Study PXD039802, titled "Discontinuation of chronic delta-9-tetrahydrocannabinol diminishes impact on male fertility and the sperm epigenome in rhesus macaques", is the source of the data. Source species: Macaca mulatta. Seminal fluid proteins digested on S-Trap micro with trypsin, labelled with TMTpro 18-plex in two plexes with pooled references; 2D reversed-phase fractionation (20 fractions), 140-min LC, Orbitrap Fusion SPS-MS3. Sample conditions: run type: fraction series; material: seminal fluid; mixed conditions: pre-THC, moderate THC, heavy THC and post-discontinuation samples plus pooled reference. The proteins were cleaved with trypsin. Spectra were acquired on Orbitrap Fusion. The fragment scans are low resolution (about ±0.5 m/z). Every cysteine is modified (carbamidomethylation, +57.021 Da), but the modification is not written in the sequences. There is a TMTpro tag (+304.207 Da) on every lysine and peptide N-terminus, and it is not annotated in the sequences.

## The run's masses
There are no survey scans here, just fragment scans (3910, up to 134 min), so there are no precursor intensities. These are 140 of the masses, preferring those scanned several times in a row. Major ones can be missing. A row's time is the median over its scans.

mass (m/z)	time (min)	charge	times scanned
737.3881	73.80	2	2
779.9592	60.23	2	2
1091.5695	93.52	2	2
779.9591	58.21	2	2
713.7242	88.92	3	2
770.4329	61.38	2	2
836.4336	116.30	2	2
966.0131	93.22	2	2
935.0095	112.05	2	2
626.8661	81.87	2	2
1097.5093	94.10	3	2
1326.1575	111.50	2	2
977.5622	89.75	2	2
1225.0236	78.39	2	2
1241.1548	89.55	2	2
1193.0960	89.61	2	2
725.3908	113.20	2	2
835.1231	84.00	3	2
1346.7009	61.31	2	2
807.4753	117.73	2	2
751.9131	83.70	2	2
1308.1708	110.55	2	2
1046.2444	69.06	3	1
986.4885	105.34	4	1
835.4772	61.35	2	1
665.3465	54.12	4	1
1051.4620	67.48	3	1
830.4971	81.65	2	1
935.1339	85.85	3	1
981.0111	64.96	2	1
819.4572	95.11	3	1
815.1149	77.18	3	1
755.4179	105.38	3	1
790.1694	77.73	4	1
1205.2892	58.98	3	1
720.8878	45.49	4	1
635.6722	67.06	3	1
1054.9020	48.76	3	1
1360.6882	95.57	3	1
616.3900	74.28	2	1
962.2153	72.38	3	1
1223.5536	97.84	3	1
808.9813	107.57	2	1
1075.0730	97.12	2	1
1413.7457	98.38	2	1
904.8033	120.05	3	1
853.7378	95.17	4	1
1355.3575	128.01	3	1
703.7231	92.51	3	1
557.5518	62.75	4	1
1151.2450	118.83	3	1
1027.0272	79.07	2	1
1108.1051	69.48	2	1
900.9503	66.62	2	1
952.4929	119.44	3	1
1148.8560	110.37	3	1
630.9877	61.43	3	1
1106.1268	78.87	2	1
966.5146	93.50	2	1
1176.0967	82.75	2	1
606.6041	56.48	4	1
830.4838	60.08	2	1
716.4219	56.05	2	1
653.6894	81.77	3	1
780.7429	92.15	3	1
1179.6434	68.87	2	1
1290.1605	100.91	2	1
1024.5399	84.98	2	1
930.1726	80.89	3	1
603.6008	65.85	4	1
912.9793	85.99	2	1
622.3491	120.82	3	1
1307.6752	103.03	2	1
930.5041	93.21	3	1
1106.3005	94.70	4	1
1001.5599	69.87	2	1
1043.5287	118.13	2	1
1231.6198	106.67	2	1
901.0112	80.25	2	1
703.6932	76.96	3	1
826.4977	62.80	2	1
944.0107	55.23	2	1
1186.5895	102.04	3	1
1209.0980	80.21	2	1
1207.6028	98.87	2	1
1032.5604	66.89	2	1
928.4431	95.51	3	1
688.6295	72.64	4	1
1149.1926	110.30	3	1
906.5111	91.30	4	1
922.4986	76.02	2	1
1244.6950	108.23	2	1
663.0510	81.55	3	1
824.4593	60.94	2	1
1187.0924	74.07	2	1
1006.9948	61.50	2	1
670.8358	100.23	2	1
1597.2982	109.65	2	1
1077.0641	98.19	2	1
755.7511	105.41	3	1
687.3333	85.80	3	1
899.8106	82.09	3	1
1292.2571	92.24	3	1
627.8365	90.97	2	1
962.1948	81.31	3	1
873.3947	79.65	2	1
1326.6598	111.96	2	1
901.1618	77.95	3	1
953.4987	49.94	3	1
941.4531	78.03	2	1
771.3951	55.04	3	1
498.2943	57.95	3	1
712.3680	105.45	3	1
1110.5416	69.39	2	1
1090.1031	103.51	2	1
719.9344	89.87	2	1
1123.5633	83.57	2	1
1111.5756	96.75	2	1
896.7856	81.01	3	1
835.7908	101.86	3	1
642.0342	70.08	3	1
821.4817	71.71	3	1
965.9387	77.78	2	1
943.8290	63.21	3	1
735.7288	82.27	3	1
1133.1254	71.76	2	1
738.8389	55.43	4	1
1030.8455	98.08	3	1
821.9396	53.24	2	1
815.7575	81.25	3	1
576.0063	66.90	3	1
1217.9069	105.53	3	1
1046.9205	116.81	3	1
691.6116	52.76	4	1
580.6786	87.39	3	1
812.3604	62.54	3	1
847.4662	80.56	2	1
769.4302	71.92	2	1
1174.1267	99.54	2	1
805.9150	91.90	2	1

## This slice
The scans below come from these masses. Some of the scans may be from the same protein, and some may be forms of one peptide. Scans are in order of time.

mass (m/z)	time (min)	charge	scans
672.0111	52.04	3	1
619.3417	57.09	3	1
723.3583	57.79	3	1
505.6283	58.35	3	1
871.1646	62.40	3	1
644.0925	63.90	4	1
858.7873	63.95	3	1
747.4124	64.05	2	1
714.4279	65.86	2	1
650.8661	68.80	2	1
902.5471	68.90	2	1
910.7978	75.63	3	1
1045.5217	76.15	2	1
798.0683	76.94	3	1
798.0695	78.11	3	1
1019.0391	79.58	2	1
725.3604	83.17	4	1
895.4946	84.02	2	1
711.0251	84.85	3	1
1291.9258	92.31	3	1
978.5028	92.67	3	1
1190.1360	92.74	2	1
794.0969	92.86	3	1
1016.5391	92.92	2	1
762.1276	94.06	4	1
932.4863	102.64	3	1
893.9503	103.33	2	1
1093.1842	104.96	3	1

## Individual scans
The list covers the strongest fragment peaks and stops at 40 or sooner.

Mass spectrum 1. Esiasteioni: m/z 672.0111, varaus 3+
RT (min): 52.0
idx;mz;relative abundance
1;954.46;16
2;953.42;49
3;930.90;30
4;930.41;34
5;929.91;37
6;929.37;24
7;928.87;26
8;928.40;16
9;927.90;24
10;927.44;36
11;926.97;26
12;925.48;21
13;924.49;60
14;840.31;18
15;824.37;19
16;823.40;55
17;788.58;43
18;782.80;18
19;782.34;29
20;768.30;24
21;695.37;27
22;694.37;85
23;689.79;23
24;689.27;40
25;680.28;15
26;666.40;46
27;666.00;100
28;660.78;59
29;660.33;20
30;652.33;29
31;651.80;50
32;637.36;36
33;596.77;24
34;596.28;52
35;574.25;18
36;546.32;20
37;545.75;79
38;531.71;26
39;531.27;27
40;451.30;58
Peptide call: CNTCIHTEGWK [secure, 99%]
Fragment ions:
451.30  y1+
637.36  y2+
694.37  y3+
823.40  y4+
924.49  y5+
531.27  y6++
680.28  b3+
840.31  b4+
953.42  b5+
545.75  b6++
596.28  b7++
660.78  b8++
689.27  b9++
782.34  b10++
652.33  a3+
666.00  prec-H2O+++
695.37  y3+ M+1
824.37  y4+ M+1
925.48  y5+ M+1
954.46  b5+ M+1

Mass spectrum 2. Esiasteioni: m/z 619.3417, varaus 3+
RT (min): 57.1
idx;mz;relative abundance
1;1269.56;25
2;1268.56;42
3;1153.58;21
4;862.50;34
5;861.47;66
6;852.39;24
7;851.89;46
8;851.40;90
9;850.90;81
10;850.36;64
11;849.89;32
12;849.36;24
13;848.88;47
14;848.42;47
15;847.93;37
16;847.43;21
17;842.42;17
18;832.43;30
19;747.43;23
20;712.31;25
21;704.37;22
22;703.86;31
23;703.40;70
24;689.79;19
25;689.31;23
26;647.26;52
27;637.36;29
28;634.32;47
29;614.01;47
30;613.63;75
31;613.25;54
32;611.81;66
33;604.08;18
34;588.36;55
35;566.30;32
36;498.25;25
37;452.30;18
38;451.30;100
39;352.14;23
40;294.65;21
Peptide call: LSEINYEDHK [secure, 99%]
Fragment ions:
451.30  y1+
588.36  y2+
294.65  y2++
703.40  y3+
352.14  y3++
832.43  y4+
498.25  y5++
611.81  y7++
634.32  b3+
747.43  b4+
861.47  b5+
1153.58  b7+
1268.56  b8+
613.63  prec-H2O+++
452.30  y1+ M+1
862.50  b5+ M+1
1269.56  b8+ M+1

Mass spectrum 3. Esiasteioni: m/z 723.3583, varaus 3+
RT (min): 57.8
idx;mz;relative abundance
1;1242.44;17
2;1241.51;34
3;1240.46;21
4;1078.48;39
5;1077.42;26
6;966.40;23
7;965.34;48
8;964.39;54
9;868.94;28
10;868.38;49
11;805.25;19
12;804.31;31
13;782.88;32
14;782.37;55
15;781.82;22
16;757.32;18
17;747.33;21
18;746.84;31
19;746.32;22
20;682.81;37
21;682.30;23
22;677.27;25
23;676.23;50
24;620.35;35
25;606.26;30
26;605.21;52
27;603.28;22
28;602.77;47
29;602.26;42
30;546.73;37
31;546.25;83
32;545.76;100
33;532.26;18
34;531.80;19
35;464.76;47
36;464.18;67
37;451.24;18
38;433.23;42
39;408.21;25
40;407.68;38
Peptide call: not identified

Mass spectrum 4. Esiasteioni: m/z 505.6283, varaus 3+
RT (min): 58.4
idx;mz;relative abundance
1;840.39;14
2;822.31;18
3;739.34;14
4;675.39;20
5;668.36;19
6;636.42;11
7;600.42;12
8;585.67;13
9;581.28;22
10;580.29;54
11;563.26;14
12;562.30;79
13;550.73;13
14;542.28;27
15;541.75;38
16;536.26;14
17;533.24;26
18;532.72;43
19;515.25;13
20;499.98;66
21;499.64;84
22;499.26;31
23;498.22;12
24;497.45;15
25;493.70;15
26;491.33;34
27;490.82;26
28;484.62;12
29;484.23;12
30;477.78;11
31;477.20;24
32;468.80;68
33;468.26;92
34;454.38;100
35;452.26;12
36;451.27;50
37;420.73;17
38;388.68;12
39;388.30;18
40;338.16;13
Peptide call: AEGLM(+15.99)LEK [secure, 98%]
Fragment ions:
451.27  y1+
580.29  y2+
840.39  y4+
420.73  y4++
477.78  y5++
562.30  b3+
675.39  b4+
338.16  b4++
822.31  b5+
468.26  b6++
532.72  b7++
499.64  prec-H2O+++
452.26  y1+ M+1
581.28  y2+ M+1

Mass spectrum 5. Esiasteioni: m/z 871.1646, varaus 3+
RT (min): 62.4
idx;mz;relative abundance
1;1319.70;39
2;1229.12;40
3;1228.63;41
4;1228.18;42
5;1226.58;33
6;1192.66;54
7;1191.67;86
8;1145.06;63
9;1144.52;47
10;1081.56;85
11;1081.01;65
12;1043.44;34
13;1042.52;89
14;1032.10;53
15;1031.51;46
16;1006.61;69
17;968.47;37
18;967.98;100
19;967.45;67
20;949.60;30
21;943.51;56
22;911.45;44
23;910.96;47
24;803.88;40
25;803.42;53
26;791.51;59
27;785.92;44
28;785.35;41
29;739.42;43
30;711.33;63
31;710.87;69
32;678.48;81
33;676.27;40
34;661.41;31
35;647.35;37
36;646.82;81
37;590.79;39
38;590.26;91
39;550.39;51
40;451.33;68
Peptide call: ENQPAVVHLQGQGSAIQVK [secure, 99%]
Fragment ions:
451.33  y1+
550.39  y2+
678.48  y3+
791.51  y4+
949.60  y6+
1006.61  y7+
1191.67  y9+
1319.70  y10+
785.92  y12++
676.27  b3+
943.51  b6+
1042.52  b7+
646.82  b9++
710.87  b10++
739.42  b11++
803.42  b12++
910.96  b15++
967.98  b16++
1031.51  b17++
1081.56  b18++
590.26  y14+++ or b8++
1043.44  b7+ M+1
1192.66  y9+ M+1

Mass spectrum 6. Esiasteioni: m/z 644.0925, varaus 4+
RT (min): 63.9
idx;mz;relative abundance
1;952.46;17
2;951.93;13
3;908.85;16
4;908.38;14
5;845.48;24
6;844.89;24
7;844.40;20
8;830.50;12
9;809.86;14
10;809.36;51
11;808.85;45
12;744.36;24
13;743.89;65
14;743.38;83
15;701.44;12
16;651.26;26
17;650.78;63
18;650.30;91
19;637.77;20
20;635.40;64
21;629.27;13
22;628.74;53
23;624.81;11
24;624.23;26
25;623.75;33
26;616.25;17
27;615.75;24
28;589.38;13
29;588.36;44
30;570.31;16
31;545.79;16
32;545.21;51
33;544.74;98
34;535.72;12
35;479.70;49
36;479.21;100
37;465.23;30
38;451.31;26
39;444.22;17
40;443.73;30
Peptide call: AGHTSGAAMWPGTDVEIHK [secure, 99%]
Fragment ions:
451.31  y1+
588.36  y2+
701.44  y3+
830.50  y4+
650.30  y9++
743.38  y10++
809.36  y11++
844.89  y12++
908.85  y14++
952.46  y15++
570.31  b3+
443.73  b7++
479.21  b8++
544.74  b9++
637.77  b10++
589.38  y2+ M+1

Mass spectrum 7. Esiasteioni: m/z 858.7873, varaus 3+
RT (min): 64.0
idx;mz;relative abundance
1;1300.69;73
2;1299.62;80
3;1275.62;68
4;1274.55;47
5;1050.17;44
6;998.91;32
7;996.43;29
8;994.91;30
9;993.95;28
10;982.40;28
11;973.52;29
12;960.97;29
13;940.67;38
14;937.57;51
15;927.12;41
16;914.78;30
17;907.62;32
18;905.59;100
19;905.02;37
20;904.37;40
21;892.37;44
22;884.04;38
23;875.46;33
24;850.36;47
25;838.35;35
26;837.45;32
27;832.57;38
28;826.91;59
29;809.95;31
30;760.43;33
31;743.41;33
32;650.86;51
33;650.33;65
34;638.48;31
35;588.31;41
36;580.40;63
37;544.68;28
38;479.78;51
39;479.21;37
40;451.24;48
Peptide call: AGHTSGAAMWPGTDVEIHK selected as M+1 [favoured, 70%]
Fragment ions:
451.24  y1+
588.31  y2+
1299.62  y9+
650.33  y9++
743.41  y10++
479.21  b8++
544.68  b9++
1274.55  b10+
1300.69  y9+ M+1

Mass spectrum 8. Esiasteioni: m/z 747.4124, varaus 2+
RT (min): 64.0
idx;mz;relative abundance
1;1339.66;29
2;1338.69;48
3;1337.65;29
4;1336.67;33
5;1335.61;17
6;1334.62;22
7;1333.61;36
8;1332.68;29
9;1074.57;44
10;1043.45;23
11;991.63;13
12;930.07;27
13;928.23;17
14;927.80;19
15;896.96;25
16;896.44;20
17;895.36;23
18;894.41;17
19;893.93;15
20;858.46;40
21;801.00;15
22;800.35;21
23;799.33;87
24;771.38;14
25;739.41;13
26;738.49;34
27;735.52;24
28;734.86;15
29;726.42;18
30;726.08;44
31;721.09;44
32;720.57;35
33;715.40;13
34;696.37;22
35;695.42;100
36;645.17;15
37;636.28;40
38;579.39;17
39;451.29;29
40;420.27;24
Peptide call: DSEYPFK [secure, 99%]
Fragment ions:
451.29  y1+
695.42  y3+
858.46  y4+
1074.57  y6+
420.27  b1+
636.28  b3+
799.33  b4+
896.44  b5+
1043.45  b6+
771.38  a4+
738.49  prec-H2O++
696.37  y3+ M+1
800.35  b4+ M+1

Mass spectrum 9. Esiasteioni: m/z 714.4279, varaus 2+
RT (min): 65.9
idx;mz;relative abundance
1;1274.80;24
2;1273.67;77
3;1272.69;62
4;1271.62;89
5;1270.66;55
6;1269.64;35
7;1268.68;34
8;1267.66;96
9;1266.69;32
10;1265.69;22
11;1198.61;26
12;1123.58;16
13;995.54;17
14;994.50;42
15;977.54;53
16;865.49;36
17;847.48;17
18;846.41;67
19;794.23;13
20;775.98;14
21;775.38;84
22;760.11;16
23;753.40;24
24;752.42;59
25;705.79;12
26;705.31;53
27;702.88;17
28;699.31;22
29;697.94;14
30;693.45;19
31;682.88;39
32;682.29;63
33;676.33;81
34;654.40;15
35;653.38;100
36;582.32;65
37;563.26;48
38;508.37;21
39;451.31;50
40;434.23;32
Peptide call: EELVAMK [secure, 99%]
Fragment ions:
451.31  y1+
582.32  y2+
653.38  y3+
752.42  y4+
865.49  y5+
994.50  y6+
434.23  b1+
563.26  b2+
676.33  b3+
775.38  b4+
846.41  b5+
977.54  b6+
705.31  prec-H2O++
654.40  y3+ M+1
753.40  y4+ M+1
847.48  b5+ M+1
995.54  y6+ M+1

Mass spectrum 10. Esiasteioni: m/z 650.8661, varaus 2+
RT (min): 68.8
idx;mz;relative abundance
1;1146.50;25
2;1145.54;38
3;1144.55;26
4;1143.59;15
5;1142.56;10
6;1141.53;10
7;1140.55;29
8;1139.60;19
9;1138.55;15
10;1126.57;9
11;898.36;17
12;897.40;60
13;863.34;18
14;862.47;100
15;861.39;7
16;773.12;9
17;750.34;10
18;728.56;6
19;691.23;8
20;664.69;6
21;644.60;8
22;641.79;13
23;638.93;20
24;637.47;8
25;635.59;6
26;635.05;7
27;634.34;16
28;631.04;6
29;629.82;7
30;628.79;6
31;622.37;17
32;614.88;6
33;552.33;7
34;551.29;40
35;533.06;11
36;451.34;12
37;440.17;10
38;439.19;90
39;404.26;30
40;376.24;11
Peptide call: VFVPDYTR [probable, 95%]
Fragment ions:
439.19  y3+
750.34  y6+
897.40  y7+
404.26  b1+
551.29  b2+
862.47  b5+
1126.57  b7+
634.34  y5-NH3+
376.24  a1+
622.37  a3+
641.79  prec-H2O++
440.17  y3+ M+1
552.33  b2+ M+1
863.34  b5+ M+1
898.36  y7+ M+1

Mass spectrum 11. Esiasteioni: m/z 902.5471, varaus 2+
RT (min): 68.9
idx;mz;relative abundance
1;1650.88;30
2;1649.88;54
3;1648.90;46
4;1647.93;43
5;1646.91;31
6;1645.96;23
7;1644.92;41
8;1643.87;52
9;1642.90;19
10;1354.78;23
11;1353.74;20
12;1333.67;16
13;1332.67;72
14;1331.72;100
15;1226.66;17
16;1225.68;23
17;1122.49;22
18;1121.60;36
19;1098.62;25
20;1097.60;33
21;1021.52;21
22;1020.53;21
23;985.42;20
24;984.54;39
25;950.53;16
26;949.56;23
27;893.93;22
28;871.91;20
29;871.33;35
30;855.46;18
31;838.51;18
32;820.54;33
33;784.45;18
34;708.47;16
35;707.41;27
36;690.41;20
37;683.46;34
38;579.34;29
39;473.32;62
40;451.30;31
Peptide call: PAPLTAEIQQK [secure, 99%]
Fragment ions:
451.30  y1+
579.34  y2+
707.41  y3+
820.54  y4+
949.56  y5+
1020.53  y6+
1121.60  y7+
1331.72  y9+
473.32  b2+
683.46  b4+
784.45  b5+
855.46  b6+
984.54  b7+
1097.60  b8+
1225.68  b9+
1353.74  b10+
690.41  y3-NH3+
838.51  b6-NH3+
708.47  y3+ M+1
950.53  y5+ M+1
985.42  b7+ M+1
1098.62  b8+ M+1
1122.49  y7+ M+1
1226.66  b9+ M+1
1332.67  y9+ M+1

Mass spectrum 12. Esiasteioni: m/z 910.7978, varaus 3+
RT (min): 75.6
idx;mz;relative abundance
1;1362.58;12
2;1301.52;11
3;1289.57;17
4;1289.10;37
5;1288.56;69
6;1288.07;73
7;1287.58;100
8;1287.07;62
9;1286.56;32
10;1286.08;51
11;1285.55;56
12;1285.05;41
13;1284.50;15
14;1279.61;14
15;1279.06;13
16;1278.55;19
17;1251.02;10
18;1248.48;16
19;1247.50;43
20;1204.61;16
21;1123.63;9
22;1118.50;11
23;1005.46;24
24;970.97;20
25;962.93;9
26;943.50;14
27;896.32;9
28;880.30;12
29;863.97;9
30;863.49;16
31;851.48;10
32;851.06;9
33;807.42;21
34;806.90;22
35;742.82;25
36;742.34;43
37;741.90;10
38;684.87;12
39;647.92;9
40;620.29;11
Peptide call: GTCIAKEN(+0.98)ELCSTTAYFR [secure, 98%]
Fragment ions:
1005.46  y8+
1118.50  y9+
1247.50  y10+
1362.58  y11+
962.93  y13++
807.42  b5+
620.29  b6++
684.87  b7++
742.34  b8++
806.90  b9++
863.49  b10++
943.50  b11++
1123.63  b15++
1278.55  b17++
1248.48  y10+ M+1

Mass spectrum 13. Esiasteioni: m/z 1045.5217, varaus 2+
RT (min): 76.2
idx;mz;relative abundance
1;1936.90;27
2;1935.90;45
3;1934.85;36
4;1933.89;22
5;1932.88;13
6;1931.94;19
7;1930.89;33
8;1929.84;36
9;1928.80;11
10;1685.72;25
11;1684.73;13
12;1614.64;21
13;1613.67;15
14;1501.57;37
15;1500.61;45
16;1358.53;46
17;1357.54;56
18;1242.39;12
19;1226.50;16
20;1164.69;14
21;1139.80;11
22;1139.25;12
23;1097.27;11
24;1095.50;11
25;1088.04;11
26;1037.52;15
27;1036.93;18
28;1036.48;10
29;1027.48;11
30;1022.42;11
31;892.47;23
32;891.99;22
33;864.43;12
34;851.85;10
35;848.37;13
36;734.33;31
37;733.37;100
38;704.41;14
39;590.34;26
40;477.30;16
Peptide call: TAINCSSGFDTCLIAR [secure, 99%]
Fragment ions:
733.37  y6+
848.37  y7+
1226.50  y11+
1500.61  y13+
1613.67  y14+
1684.73  y15+
477.30  b2+
590.34  b3+
704.41  b4+
864.43  b5+
1095.50  b8+
1357.54  b10+
1036.48  prec-H2O++
734.33  y6+ M+1
1358.53  b10+ M+1
1501.57  y13+ M+1

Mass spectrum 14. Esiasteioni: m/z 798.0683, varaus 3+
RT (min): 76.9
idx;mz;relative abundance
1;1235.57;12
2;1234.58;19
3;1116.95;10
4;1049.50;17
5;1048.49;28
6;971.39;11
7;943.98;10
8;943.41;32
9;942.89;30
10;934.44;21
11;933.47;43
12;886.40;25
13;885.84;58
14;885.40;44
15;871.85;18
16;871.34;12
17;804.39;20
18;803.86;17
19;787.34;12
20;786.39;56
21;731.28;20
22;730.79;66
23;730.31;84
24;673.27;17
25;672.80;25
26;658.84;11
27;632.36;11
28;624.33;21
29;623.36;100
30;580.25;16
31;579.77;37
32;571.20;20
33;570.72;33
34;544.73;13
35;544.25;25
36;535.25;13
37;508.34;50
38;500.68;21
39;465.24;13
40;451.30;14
Peptide call: EVVCHASAWDFYN(+0.98)GK [secure, 99%]
Fragment ions:
451.30  y1+
508.34  y2+
623.36  y3+
786.39  y4+
933.47  y5+
1048.49  y6+
1234.58  y7+
632.36  b3+
465.24  b5++
500.68  b6++
544.25  b7++
579.77  b8++
672.80  b9++
730.31  b10++
803.86  b11++
885.84  b12++
943.41  b13++
871.85  y12-H2O++
535.25  b7-H2O++
624.33  y3+ M+1
787.34  y4+ M+1
934.44  y5+ M+1
1049.50  y6+ M+1
1235.57  y7+ M+1

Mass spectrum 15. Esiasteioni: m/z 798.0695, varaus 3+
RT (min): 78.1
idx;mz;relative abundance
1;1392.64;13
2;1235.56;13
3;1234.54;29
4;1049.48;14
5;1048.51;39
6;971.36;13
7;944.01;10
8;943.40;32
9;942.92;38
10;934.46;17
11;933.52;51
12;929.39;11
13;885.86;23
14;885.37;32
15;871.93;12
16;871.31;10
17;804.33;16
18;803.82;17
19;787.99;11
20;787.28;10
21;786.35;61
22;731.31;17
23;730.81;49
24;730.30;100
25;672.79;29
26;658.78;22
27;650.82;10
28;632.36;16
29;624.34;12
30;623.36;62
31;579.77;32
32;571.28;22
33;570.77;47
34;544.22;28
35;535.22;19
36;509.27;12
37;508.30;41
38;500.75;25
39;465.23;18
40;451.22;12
The same precursor as scan 14. The peaks in common include that scan's b13++, y1+, y2+, y3+, y4+, y5+, y6+ and y7+.
Peptide call: EVVCHASAWDFYN(+0.98)GK [secure, 99%]
Fragment ions:
451.22  y1+
508.30  y2+
623.36  y3+
786.35  y4+
933.52  y5+
1048.51  y6+
1234.54  y7+
1392.64  y9+
632.36  b3+
929.39  b5+
465.23  b5++
500.75  b6++
544.22  b7++
579.77  b8++
672.79  b9++
730.30  b10++
803.82  b11++
885.37  b12++
942.92  b13++
871.93  y12-H2O++
535.22  b7-H2O++
570.77  b8-H2O++
509.27  y2+ M+1
624.34  y3+ M+1
787.28  y4+ M+1
934.46  y5+ M+1
1049.48  y6+ M+1
1235.56  y7+ M+1

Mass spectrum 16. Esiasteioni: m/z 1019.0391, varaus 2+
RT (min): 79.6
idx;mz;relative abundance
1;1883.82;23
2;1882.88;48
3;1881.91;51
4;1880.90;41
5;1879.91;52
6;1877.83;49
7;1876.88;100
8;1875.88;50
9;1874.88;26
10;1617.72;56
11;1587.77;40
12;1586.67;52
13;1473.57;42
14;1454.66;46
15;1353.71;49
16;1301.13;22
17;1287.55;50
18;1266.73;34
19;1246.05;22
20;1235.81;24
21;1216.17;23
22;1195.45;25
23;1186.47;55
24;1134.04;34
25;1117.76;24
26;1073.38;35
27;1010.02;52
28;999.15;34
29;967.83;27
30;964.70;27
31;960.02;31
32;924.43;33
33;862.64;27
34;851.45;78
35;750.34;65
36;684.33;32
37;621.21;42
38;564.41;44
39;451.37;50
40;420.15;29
Peptide call: DYTSGNMLTGELK [probable, 90%]
Fragment ions:
451.37  y1+
564.41  y2+
750.34  y4+
851.45  y5+
964.70  y6+
1266.73  y9+
1353.71  y10+
1454.66  y11+
1617.72  y12+
420.15  b1+
684.33  b3+
1073.38  b7+
1186.47  b8+
1287.55  b9+
1473.57  b11+
1586.67  b12+
1010.02  prec-H2O++
1587.77  b12+ M+1

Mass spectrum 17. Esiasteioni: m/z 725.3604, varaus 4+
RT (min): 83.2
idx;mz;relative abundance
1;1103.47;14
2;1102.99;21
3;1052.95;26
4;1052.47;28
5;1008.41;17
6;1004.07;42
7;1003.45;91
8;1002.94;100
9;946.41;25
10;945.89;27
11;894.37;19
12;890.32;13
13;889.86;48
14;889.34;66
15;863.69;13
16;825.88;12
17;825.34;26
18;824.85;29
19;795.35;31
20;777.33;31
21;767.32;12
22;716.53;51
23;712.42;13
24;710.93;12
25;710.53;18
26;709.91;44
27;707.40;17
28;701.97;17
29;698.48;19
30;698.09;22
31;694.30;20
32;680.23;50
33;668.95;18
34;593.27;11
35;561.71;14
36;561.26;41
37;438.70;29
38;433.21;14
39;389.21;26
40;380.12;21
Peptide call: QCTTVNLEDLVVAHHEMGHIQY [secure, 99%]
Fragment ions:
824.85  y14++
889.34  y15++
945.89  y16++
1002.94  y17++
1052.47  y18++
1102.99  y19++
433.21  b1+
593.27  b2+
694.30  b3+
795.35  b4+
894.37  b5+
1008.41  b6+
777.33  b4-H2O+
701.97  y12-H2O++ or y18+++
767.32  y13++ or a4+

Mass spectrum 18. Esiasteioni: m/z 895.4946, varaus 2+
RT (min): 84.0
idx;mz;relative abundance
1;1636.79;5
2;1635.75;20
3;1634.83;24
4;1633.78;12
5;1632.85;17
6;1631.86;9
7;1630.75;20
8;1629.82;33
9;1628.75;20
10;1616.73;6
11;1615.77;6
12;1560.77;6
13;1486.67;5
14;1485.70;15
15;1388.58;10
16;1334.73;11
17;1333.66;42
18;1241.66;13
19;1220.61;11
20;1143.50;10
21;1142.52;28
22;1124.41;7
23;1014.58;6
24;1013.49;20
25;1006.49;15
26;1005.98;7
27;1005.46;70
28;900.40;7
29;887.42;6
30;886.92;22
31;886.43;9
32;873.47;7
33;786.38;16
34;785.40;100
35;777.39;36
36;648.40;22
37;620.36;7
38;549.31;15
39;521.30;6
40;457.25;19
Peptide call: PFVELDTNLPANR [secure, 99%]
Fragment ions:
457.25  y4+
785.40  y7+
900.40  y8+
1013.49  y9+
1142.52  y10+
1241.66  y11+
1388.58  y12+
549.31  b2+
648.40  b3+
777.39  b4+
1005.46  b6+
1220.61  b8+
1333.66  b9+
1615.77  b12+
1124.41  y10-H2O+
873.47  b5-NH3+
521.30  a2+
620.36  a3+
886.43  prec-H2O++
786.38  y7+ M+1
1014.58  y9+ M+1
1143.50  y10+ M+1
1334.73  b9+ M+1
1616.73  b12+ M+1

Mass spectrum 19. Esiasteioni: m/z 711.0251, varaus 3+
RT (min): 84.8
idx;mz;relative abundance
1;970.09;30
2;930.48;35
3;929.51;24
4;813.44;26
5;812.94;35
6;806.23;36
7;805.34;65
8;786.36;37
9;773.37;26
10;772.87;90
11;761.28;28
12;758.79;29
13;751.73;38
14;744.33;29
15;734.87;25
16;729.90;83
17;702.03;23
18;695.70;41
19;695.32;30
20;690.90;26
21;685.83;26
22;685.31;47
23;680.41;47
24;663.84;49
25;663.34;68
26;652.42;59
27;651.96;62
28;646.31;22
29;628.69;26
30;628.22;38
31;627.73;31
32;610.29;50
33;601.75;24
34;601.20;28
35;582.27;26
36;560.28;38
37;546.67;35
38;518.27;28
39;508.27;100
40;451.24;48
Peptide call: WTQMLAGAEDGGPGPSPR [uncertain, 60%]
Fragment ions:
610.29  y6+
930.48  b16++
970.09  b17-H2O++
761.28  b12++ or y16-H2O++

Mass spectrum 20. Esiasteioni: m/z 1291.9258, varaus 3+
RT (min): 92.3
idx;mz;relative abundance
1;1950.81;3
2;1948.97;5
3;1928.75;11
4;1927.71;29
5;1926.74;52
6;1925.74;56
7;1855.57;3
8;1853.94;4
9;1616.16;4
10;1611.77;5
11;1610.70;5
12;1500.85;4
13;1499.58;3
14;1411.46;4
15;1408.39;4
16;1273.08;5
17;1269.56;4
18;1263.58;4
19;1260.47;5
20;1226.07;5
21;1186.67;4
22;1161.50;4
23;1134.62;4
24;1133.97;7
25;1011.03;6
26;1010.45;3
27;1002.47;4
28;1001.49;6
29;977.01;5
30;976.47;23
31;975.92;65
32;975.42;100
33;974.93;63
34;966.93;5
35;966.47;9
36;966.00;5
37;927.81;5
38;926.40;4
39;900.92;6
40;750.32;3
Peptide call: DPECSWCQGACQAAPPPGTPLGACPAASCLGLGR [uncertain, 60%]
Fragment ions:
1001.49  y10+
1161.50  y11+
1499.58  y15+
750.32  y15++
926.40  y19++
1948.97  y20+
975.42  y20++
1010.45  y21++
1925.74  b14+
966.00  y20-H2O++
1002.47  y10+ M+1
1926.74  b14+ M+1

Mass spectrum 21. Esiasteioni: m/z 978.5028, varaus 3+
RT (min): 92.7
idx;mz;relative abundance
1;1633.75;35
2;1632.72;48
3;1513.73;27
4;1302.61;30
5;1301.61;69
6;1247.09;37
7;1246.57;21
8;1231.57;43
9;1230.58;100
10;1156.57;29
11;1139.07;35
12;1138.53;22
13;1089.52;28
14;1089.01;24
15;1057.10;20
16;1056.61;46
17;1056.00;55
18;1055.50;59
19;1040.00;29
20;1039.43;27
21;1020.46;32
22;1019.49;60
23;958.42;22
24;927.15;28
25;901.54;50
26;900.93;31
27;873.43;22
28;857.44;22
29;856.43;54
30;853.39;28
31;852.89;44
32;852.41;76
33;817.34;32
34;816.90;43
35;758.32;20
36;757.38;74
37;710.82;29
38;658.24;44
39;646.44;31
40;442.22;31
Peptide call: LLDNLNQDAPDTYHYVVSEPLGR [secure, 99%]
Fragment ions:
442.22  y4+
658.24  y6+
757.38  y7+
856.43  y8+
1019.49  y9+
1156.57  y10+
710.82  y12++
1632.72  y14+
816.90  y14++
852.41  y15++
646.44  b3+
873.43  b5+
1230.58  b8+
1301.61  b9+
1513.73  b11+
958.42  b14++
1040.00  b15++
1089.52  b16++
1139.07  b17++
1247.09  b19++
758.32  y7+ M+1
857.44  y8+ M+1
1020.46  y9+ M+1
1231.57  b8+ M+1
1302.61  b9+ M+1
1633.75  y14+ M+1

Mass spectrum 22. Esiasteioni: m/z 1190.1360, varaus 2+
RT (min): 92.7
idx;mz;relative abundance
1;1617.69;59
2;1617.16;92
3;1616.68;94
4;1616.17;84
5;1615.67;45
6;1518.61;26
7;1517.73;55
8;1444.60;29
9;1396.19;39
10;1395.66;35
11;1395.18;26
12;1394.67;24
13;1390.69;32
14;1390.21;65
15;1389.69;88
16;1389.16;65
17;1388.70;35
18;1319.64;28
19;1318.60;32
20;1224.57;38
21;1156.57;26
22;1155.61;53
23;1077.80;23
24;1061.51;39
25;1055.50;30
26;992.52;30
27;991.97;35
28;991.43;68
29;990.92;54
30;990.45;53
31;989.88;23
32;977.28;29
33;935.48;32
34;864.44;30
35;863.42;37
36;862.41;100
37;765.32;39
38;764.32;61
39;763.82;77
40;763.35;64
Peptide call: DLTLDQAYGYAVENAK [probable, 90%]
Fragment ions:
864.44  y5+
935.48  y6+
1155.61  y8+
1318.60  y9+
1389.69  y10+
1517.73  y11+
862.41  b5+
990.45  b6+
1061.51  b7+
1224.57  b8+
1444.60  b10+
863.42  b5+ M+1
1156.57  y8+ M+1
1319.64  y9+ M+1
1518.61  y11+ M+1

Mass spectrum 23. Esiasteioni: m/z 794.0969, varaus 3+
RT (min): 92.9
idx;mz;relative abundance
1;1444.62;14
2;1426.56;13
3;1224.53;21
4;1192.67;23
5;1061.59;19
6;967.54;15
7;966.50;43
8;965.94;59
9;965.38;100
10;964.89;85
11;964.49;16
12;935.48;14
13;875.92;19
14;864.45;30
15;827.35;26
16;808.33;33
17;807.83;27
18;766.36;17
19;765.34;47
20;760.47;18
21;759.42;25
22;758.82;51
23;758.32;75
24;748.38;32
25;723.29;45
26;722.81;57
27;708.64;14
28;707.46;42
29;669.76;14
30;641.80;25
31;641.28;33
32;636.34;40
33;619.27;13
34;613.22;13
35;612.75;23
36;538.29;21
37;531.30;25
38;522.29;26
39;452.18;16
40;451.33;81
Peptide call: DLTLDQAYGYAVENAK selected as M+1 [secure, 99%]
Fragment ions:
451.33  y1+
522.29  y2+
636.34  y3+
765.34  y4+
864.45  y5+
935.48  y6+
1061.59  b7+
531.30  b7++
1224.53  b8+
612.75  b8++
641.28  b9++
1444.62  b10+
722.81  b10++
758.32  b11++
808.33  b12++
965.38  b15++
619.27  y3-NH3+
748.38  y4-NH3+
452.18  y1+ M+1
766.36  y4+ M+1

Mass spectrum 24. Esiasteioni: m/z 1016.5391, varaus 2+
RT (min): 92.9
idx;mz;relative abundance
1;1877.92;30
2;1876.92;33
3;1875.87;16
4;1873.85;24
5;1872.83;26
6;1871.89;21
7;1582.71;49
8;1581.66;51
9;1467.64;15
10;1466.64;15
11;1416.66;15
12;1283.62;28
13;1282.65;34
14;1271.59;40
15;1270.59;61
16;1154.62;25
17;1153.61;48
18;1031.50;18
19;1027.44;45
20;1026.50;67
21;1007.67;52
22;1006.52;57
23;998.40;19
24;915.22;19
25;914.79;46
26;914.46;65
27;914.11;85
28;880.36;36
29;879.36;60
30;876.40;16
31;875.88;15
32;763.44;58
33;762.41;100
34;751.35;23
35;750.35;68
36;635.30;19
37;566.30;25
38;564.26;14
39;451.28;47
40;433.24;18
Peptide call: QMADEFPFPVDK [secure, 99%]
Fragment ions:
451.28  y1+
566.30  y2+
762.41  y4+
1006.52  y6+
1153.61  y7+
1282.65  y8+
433.24  b1+
564.26  b2+
635.30  b3+
750.35  b4+
879.36  b5+
1026.50  b6+
1270.59  b8+
1466.64  b10+
1581.66  b11+
998.40  a6+
751.35  b4+ M+1
763.44  y4+ M+1
880.36  b5+ M+1
1027.44  b6+ M+1
1154.62  y7+ M+1
1271.59  b8+ M+1
1283.62  y8+ M+1
1467.64  b10+ M+1
1582.71  b11+ M+1

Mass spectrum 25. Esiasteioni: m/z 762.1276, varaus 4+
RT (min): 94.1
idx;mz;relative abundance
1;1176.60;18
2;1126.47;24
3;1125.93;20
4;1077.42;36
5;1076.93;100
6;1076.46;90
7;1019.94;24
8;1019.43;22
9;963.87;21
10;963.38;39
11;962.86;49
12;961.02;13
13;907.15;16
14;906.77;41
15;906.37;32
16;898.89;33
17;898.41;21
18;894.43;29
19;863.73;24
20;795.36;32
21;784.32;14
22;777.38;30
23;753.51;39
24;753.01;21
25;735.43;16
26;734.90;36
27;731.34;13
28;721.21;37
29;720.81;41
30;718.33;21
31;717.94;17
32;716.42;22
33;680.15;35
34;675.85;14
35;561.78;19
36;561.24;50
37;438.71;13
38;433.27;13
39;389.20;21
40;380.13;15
Relative to scan 17, the neutral mass is about 147.07 Da heavier. The peaks in common include that scan's b1+, b4+ and b5+. Shifted by that mass, divided by the ion's charge: that scan's y15++ to 962.86 (y16++ here), y17++ to 1076.93 (y18++ here), y18++ to 1126.47 (y19++ here), y19++ to 1176.60 (y20++ here).
Peptide call: QCTTVNLEDLVVAHHEMGHIQYF [secure, 99%]
Fragment ions:
734.90  y12++
784.32  y13++
561.24  y14+++
898.89  y15++
962.86  y16++
1019.94  y17++
680.15  y17+++
1076.93  y18++
718.33  y18+++
1126.47  y19++
1176.60  y20++
433.27  b1+
795.36  b4+
894.43  b5+
906.77  b21+++
961.02  b22+++
777.38  b4-H2O+

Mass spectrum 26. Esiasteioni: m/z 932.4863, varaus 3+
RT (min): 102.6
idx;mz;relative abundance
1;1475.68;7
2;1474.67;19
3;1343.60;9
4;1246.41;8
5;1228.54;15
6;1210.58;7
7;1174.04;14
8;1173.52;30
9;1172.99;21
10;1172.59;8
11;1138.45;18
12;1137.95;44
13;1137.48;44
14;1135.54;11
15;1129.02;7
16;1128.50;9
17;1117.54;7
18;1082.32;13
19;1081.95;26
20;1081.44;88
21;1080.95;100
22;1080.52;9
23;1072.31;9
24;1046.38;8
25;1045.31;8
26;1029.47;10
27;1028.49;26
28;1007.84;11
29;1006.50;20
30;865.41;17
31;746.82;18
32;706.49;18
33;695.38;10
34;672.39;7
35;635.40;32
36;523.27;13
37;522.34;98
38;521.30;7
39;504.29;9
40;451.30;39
Peptide call: ATFAGLYSLDMGEEGDQAIAK [secure, 99%]
Fragment ions:
451.30  y1+
522.34  y2+
635.40  y3+
706.49  y4+
1006.50  y7+
1135.54  y8+
695.38  b4+
865.41  b6+
1028.49  b7+
1228.54  b9+
1343.60  b10+
672.39  b10++
1474.67  b11+
1045.31  b17++
1080.95  b18++
1137.95  b19++
1173.52  b20++
504.29  y2-H2O+
1117.54  y8-H2O+
1128.50  b19-H2O++
523.27  y2+ M+1
1029.47  b7+ M+1
1475.68  b11+ M+1

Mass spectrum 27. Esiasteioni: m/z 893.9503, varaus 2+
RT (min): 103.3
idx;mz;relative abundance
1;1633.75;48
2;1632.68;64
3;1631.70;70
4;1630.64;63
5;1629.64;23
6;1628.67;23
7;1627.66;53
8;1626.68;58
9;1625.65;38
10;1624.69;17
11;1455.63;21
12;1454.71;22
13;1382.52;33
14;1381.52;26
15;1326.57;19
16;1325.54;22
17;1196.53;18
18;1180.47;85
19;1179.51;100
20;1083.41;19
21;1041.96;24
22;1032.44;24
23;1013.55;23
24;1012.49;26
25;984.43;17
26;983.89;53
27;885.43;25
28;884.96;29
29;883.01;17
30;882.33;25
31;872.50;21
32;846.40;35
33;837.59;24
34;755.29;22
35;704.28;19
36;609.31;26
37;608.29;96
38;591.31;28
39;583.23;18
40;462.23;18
Peptide call: TSDFWAALEEASR [secure, 99%]
Fragment ions:
462.23  y4+
591.31  y5+
704.28  y6+
846.40  y8+
1032.44  y9+
1179.51  y10+
1381.52  y12+
608.29  b3+
755.29  b4+
1012.49  b6+
1083.41  b7+
1196.53  b8+
1325.54  b9+
1454.71  b10+
984.43  a6+
884.96  prec-H2O++
609.31  b3+ M+1
1180.47  y10+ M+1
1326.57  b9+ M+1
1455.63  b10+ M+1

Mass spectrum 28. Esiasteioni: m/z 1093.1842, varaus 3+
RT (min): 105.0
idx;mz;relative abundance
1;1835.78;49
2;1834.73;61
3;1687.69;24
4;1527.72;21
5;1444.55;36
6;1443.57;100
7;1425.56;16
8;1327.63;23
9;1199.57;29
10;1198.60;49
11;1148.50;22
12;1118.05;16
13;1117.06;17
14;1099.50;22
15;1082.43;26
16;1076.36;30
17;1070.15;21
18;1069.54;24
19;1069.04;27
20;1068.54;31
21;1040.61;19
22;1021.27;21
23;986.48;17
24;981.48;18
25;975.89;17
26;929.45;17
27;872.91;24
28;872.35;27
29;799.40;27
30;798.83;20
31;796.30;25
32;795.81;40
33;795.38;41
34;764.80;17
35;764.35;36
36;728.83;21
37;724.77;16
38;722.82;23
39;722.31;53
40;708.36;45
Peptide call: YAQDFGLVEEACFPYTGN(+0.98)DSPCK [probable, 90%]
Fragment ions:
708.36  y3+
795.38  y4+
1082.43  y7+
1443.57  y10+
722.31  y10++
795.81  y11++
975.89  y14++
1040.61  y15++
929.45  b5+
986.48  b6+
1099.50  b7+
1198.60  b8+
1327.63  b9+
728.83  b10++
1527.72  b11+
764.80  b11++
1687.69  b12+
1834.73  b13+
1425.56  y10-H2O+
1199.57  b8+ M+1
1444.55  y10+ M+1
1835.78  b13+ M+1

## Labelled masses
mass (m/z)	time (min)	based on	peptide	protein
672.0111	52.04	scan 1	CNTCIHTEGWK	PATE4
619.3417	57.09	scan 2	LSEINYEDHK	Complement C2 (F6YJW2)
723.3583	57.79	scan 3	not assigned	-
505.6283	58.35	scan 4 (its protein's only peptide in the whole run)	AEGLM(+15.99)LEK	ANO3 (rests on one peptide)
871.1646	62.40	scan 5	ENQPAVVHLQGQGSAIQVK	EDA
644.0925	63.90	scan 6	AGHTSGAAMWPGTDVEIHK	ENPP5
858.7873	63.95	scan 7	AGHTSGAAMWPGTDVEIHK selected as M+1 (uncertain)	ENPP5, if the peptide is right
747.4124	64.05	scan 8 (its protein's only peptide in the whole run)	DSEYPFK	CTSO (rests on one peptide)
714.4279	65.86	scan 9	EELVAMK	N-fatty-acyl-amino acid synthase/hydrolase PM20D1 (G7MES3)
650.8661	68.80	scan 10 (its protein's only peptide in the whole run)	VFVPDYTR	PGAP6 (rests on one peptide)
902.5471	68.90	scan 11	PAPLTAEIQQK	CTSC
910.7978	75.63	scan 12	GTCIAKEN(+0.98)ELCSTTAYFR	PATE4
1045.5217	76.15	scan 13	TAINCSSGFDTCLIAR	C14H11orf91
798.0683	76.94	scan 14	EVVCHASAWDFYN(+0.98)GK	ACE
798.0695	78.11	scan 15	EVVCHASAWDFYN(+0.98)GK	ACE
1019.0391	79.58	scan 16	DYTSGNMLTGELK	WARS1
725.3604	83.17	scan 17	QCTTVNLEDLVVAHHEMGHIQY	ACE
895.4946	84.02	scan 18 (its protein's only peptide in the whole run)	PFVELDTNLPANR	DDT (rests on one peptide)
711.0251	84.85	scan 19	WTQMLAGAEDGGPGPSPR (uncertain)	MEGF8, if the peptide is right
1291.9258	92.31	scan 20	DPECSWCQGACQAAPPPGTPLGACPAASCLGLGR (uncertain)	MEGF8, if the peptide is right
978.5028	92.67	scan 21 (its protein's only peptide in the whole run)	LLDNLNQDAPDTYHYVVSEPLGR	DNASE1 (rests on one peptide)
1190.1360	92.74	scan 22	DLTLDQAYGYAVENAK	WARS1
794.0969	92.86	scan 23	DLTLDQAYGYAVENAK selected as M+1	WARS1
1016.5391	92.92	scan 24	QMADEFPFPVDK	N-fatty-acyl-amino acid synthase/hydrolase PM20D1 (G7MES3)
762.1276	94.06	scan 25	QCTTVNLEDLVVAHHEMGHIQYF	ACE
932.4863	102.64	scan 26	ATFAGLYSLDMGEEGDQAIAK	GSS
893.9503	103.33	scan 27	TSDFWAALEEASR	ENPEP
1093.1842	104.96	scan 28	YAQDFGLVEEACFPYTGN(+0.98)DSPCK	CTSC

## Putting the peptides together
- Scans 1 and 12: 2 peptides of Prostate and testis expressed 4 (PATE4, G7NCX6). These scans cover residues 25-35 and 41-58 of its 98 residues.
- Scans 9 and 24: 2 peptides of N-fatty-acyl-amino acid synthase/hydrolase PM20D1 (EGK_01735, G7MES3). These scans cover residues 46-52 and 297-308 of its 502 residues.
- Scans 11 and 28: 2 peptides of Dipeptidyl peptidase 1 (CTSC, F7H3F1). These scans cover residues 217-227 and 310-332 of its 463 residues.
- Scans 14, 15, 17 and 25: 3 peptides of Angiotensin-converting enzyme (ACE, A0A1D5R9B8). These scans cover residues 955-969 and 975-997 of its 1307 residues.
- Scans 16, 22 and 23: 2 peptides of Tryptophan--tRNA ligase, cytoplasmic (WARS1, F6QVM3). These scans cover residues 209-224 and 423-435 of its 475 residues.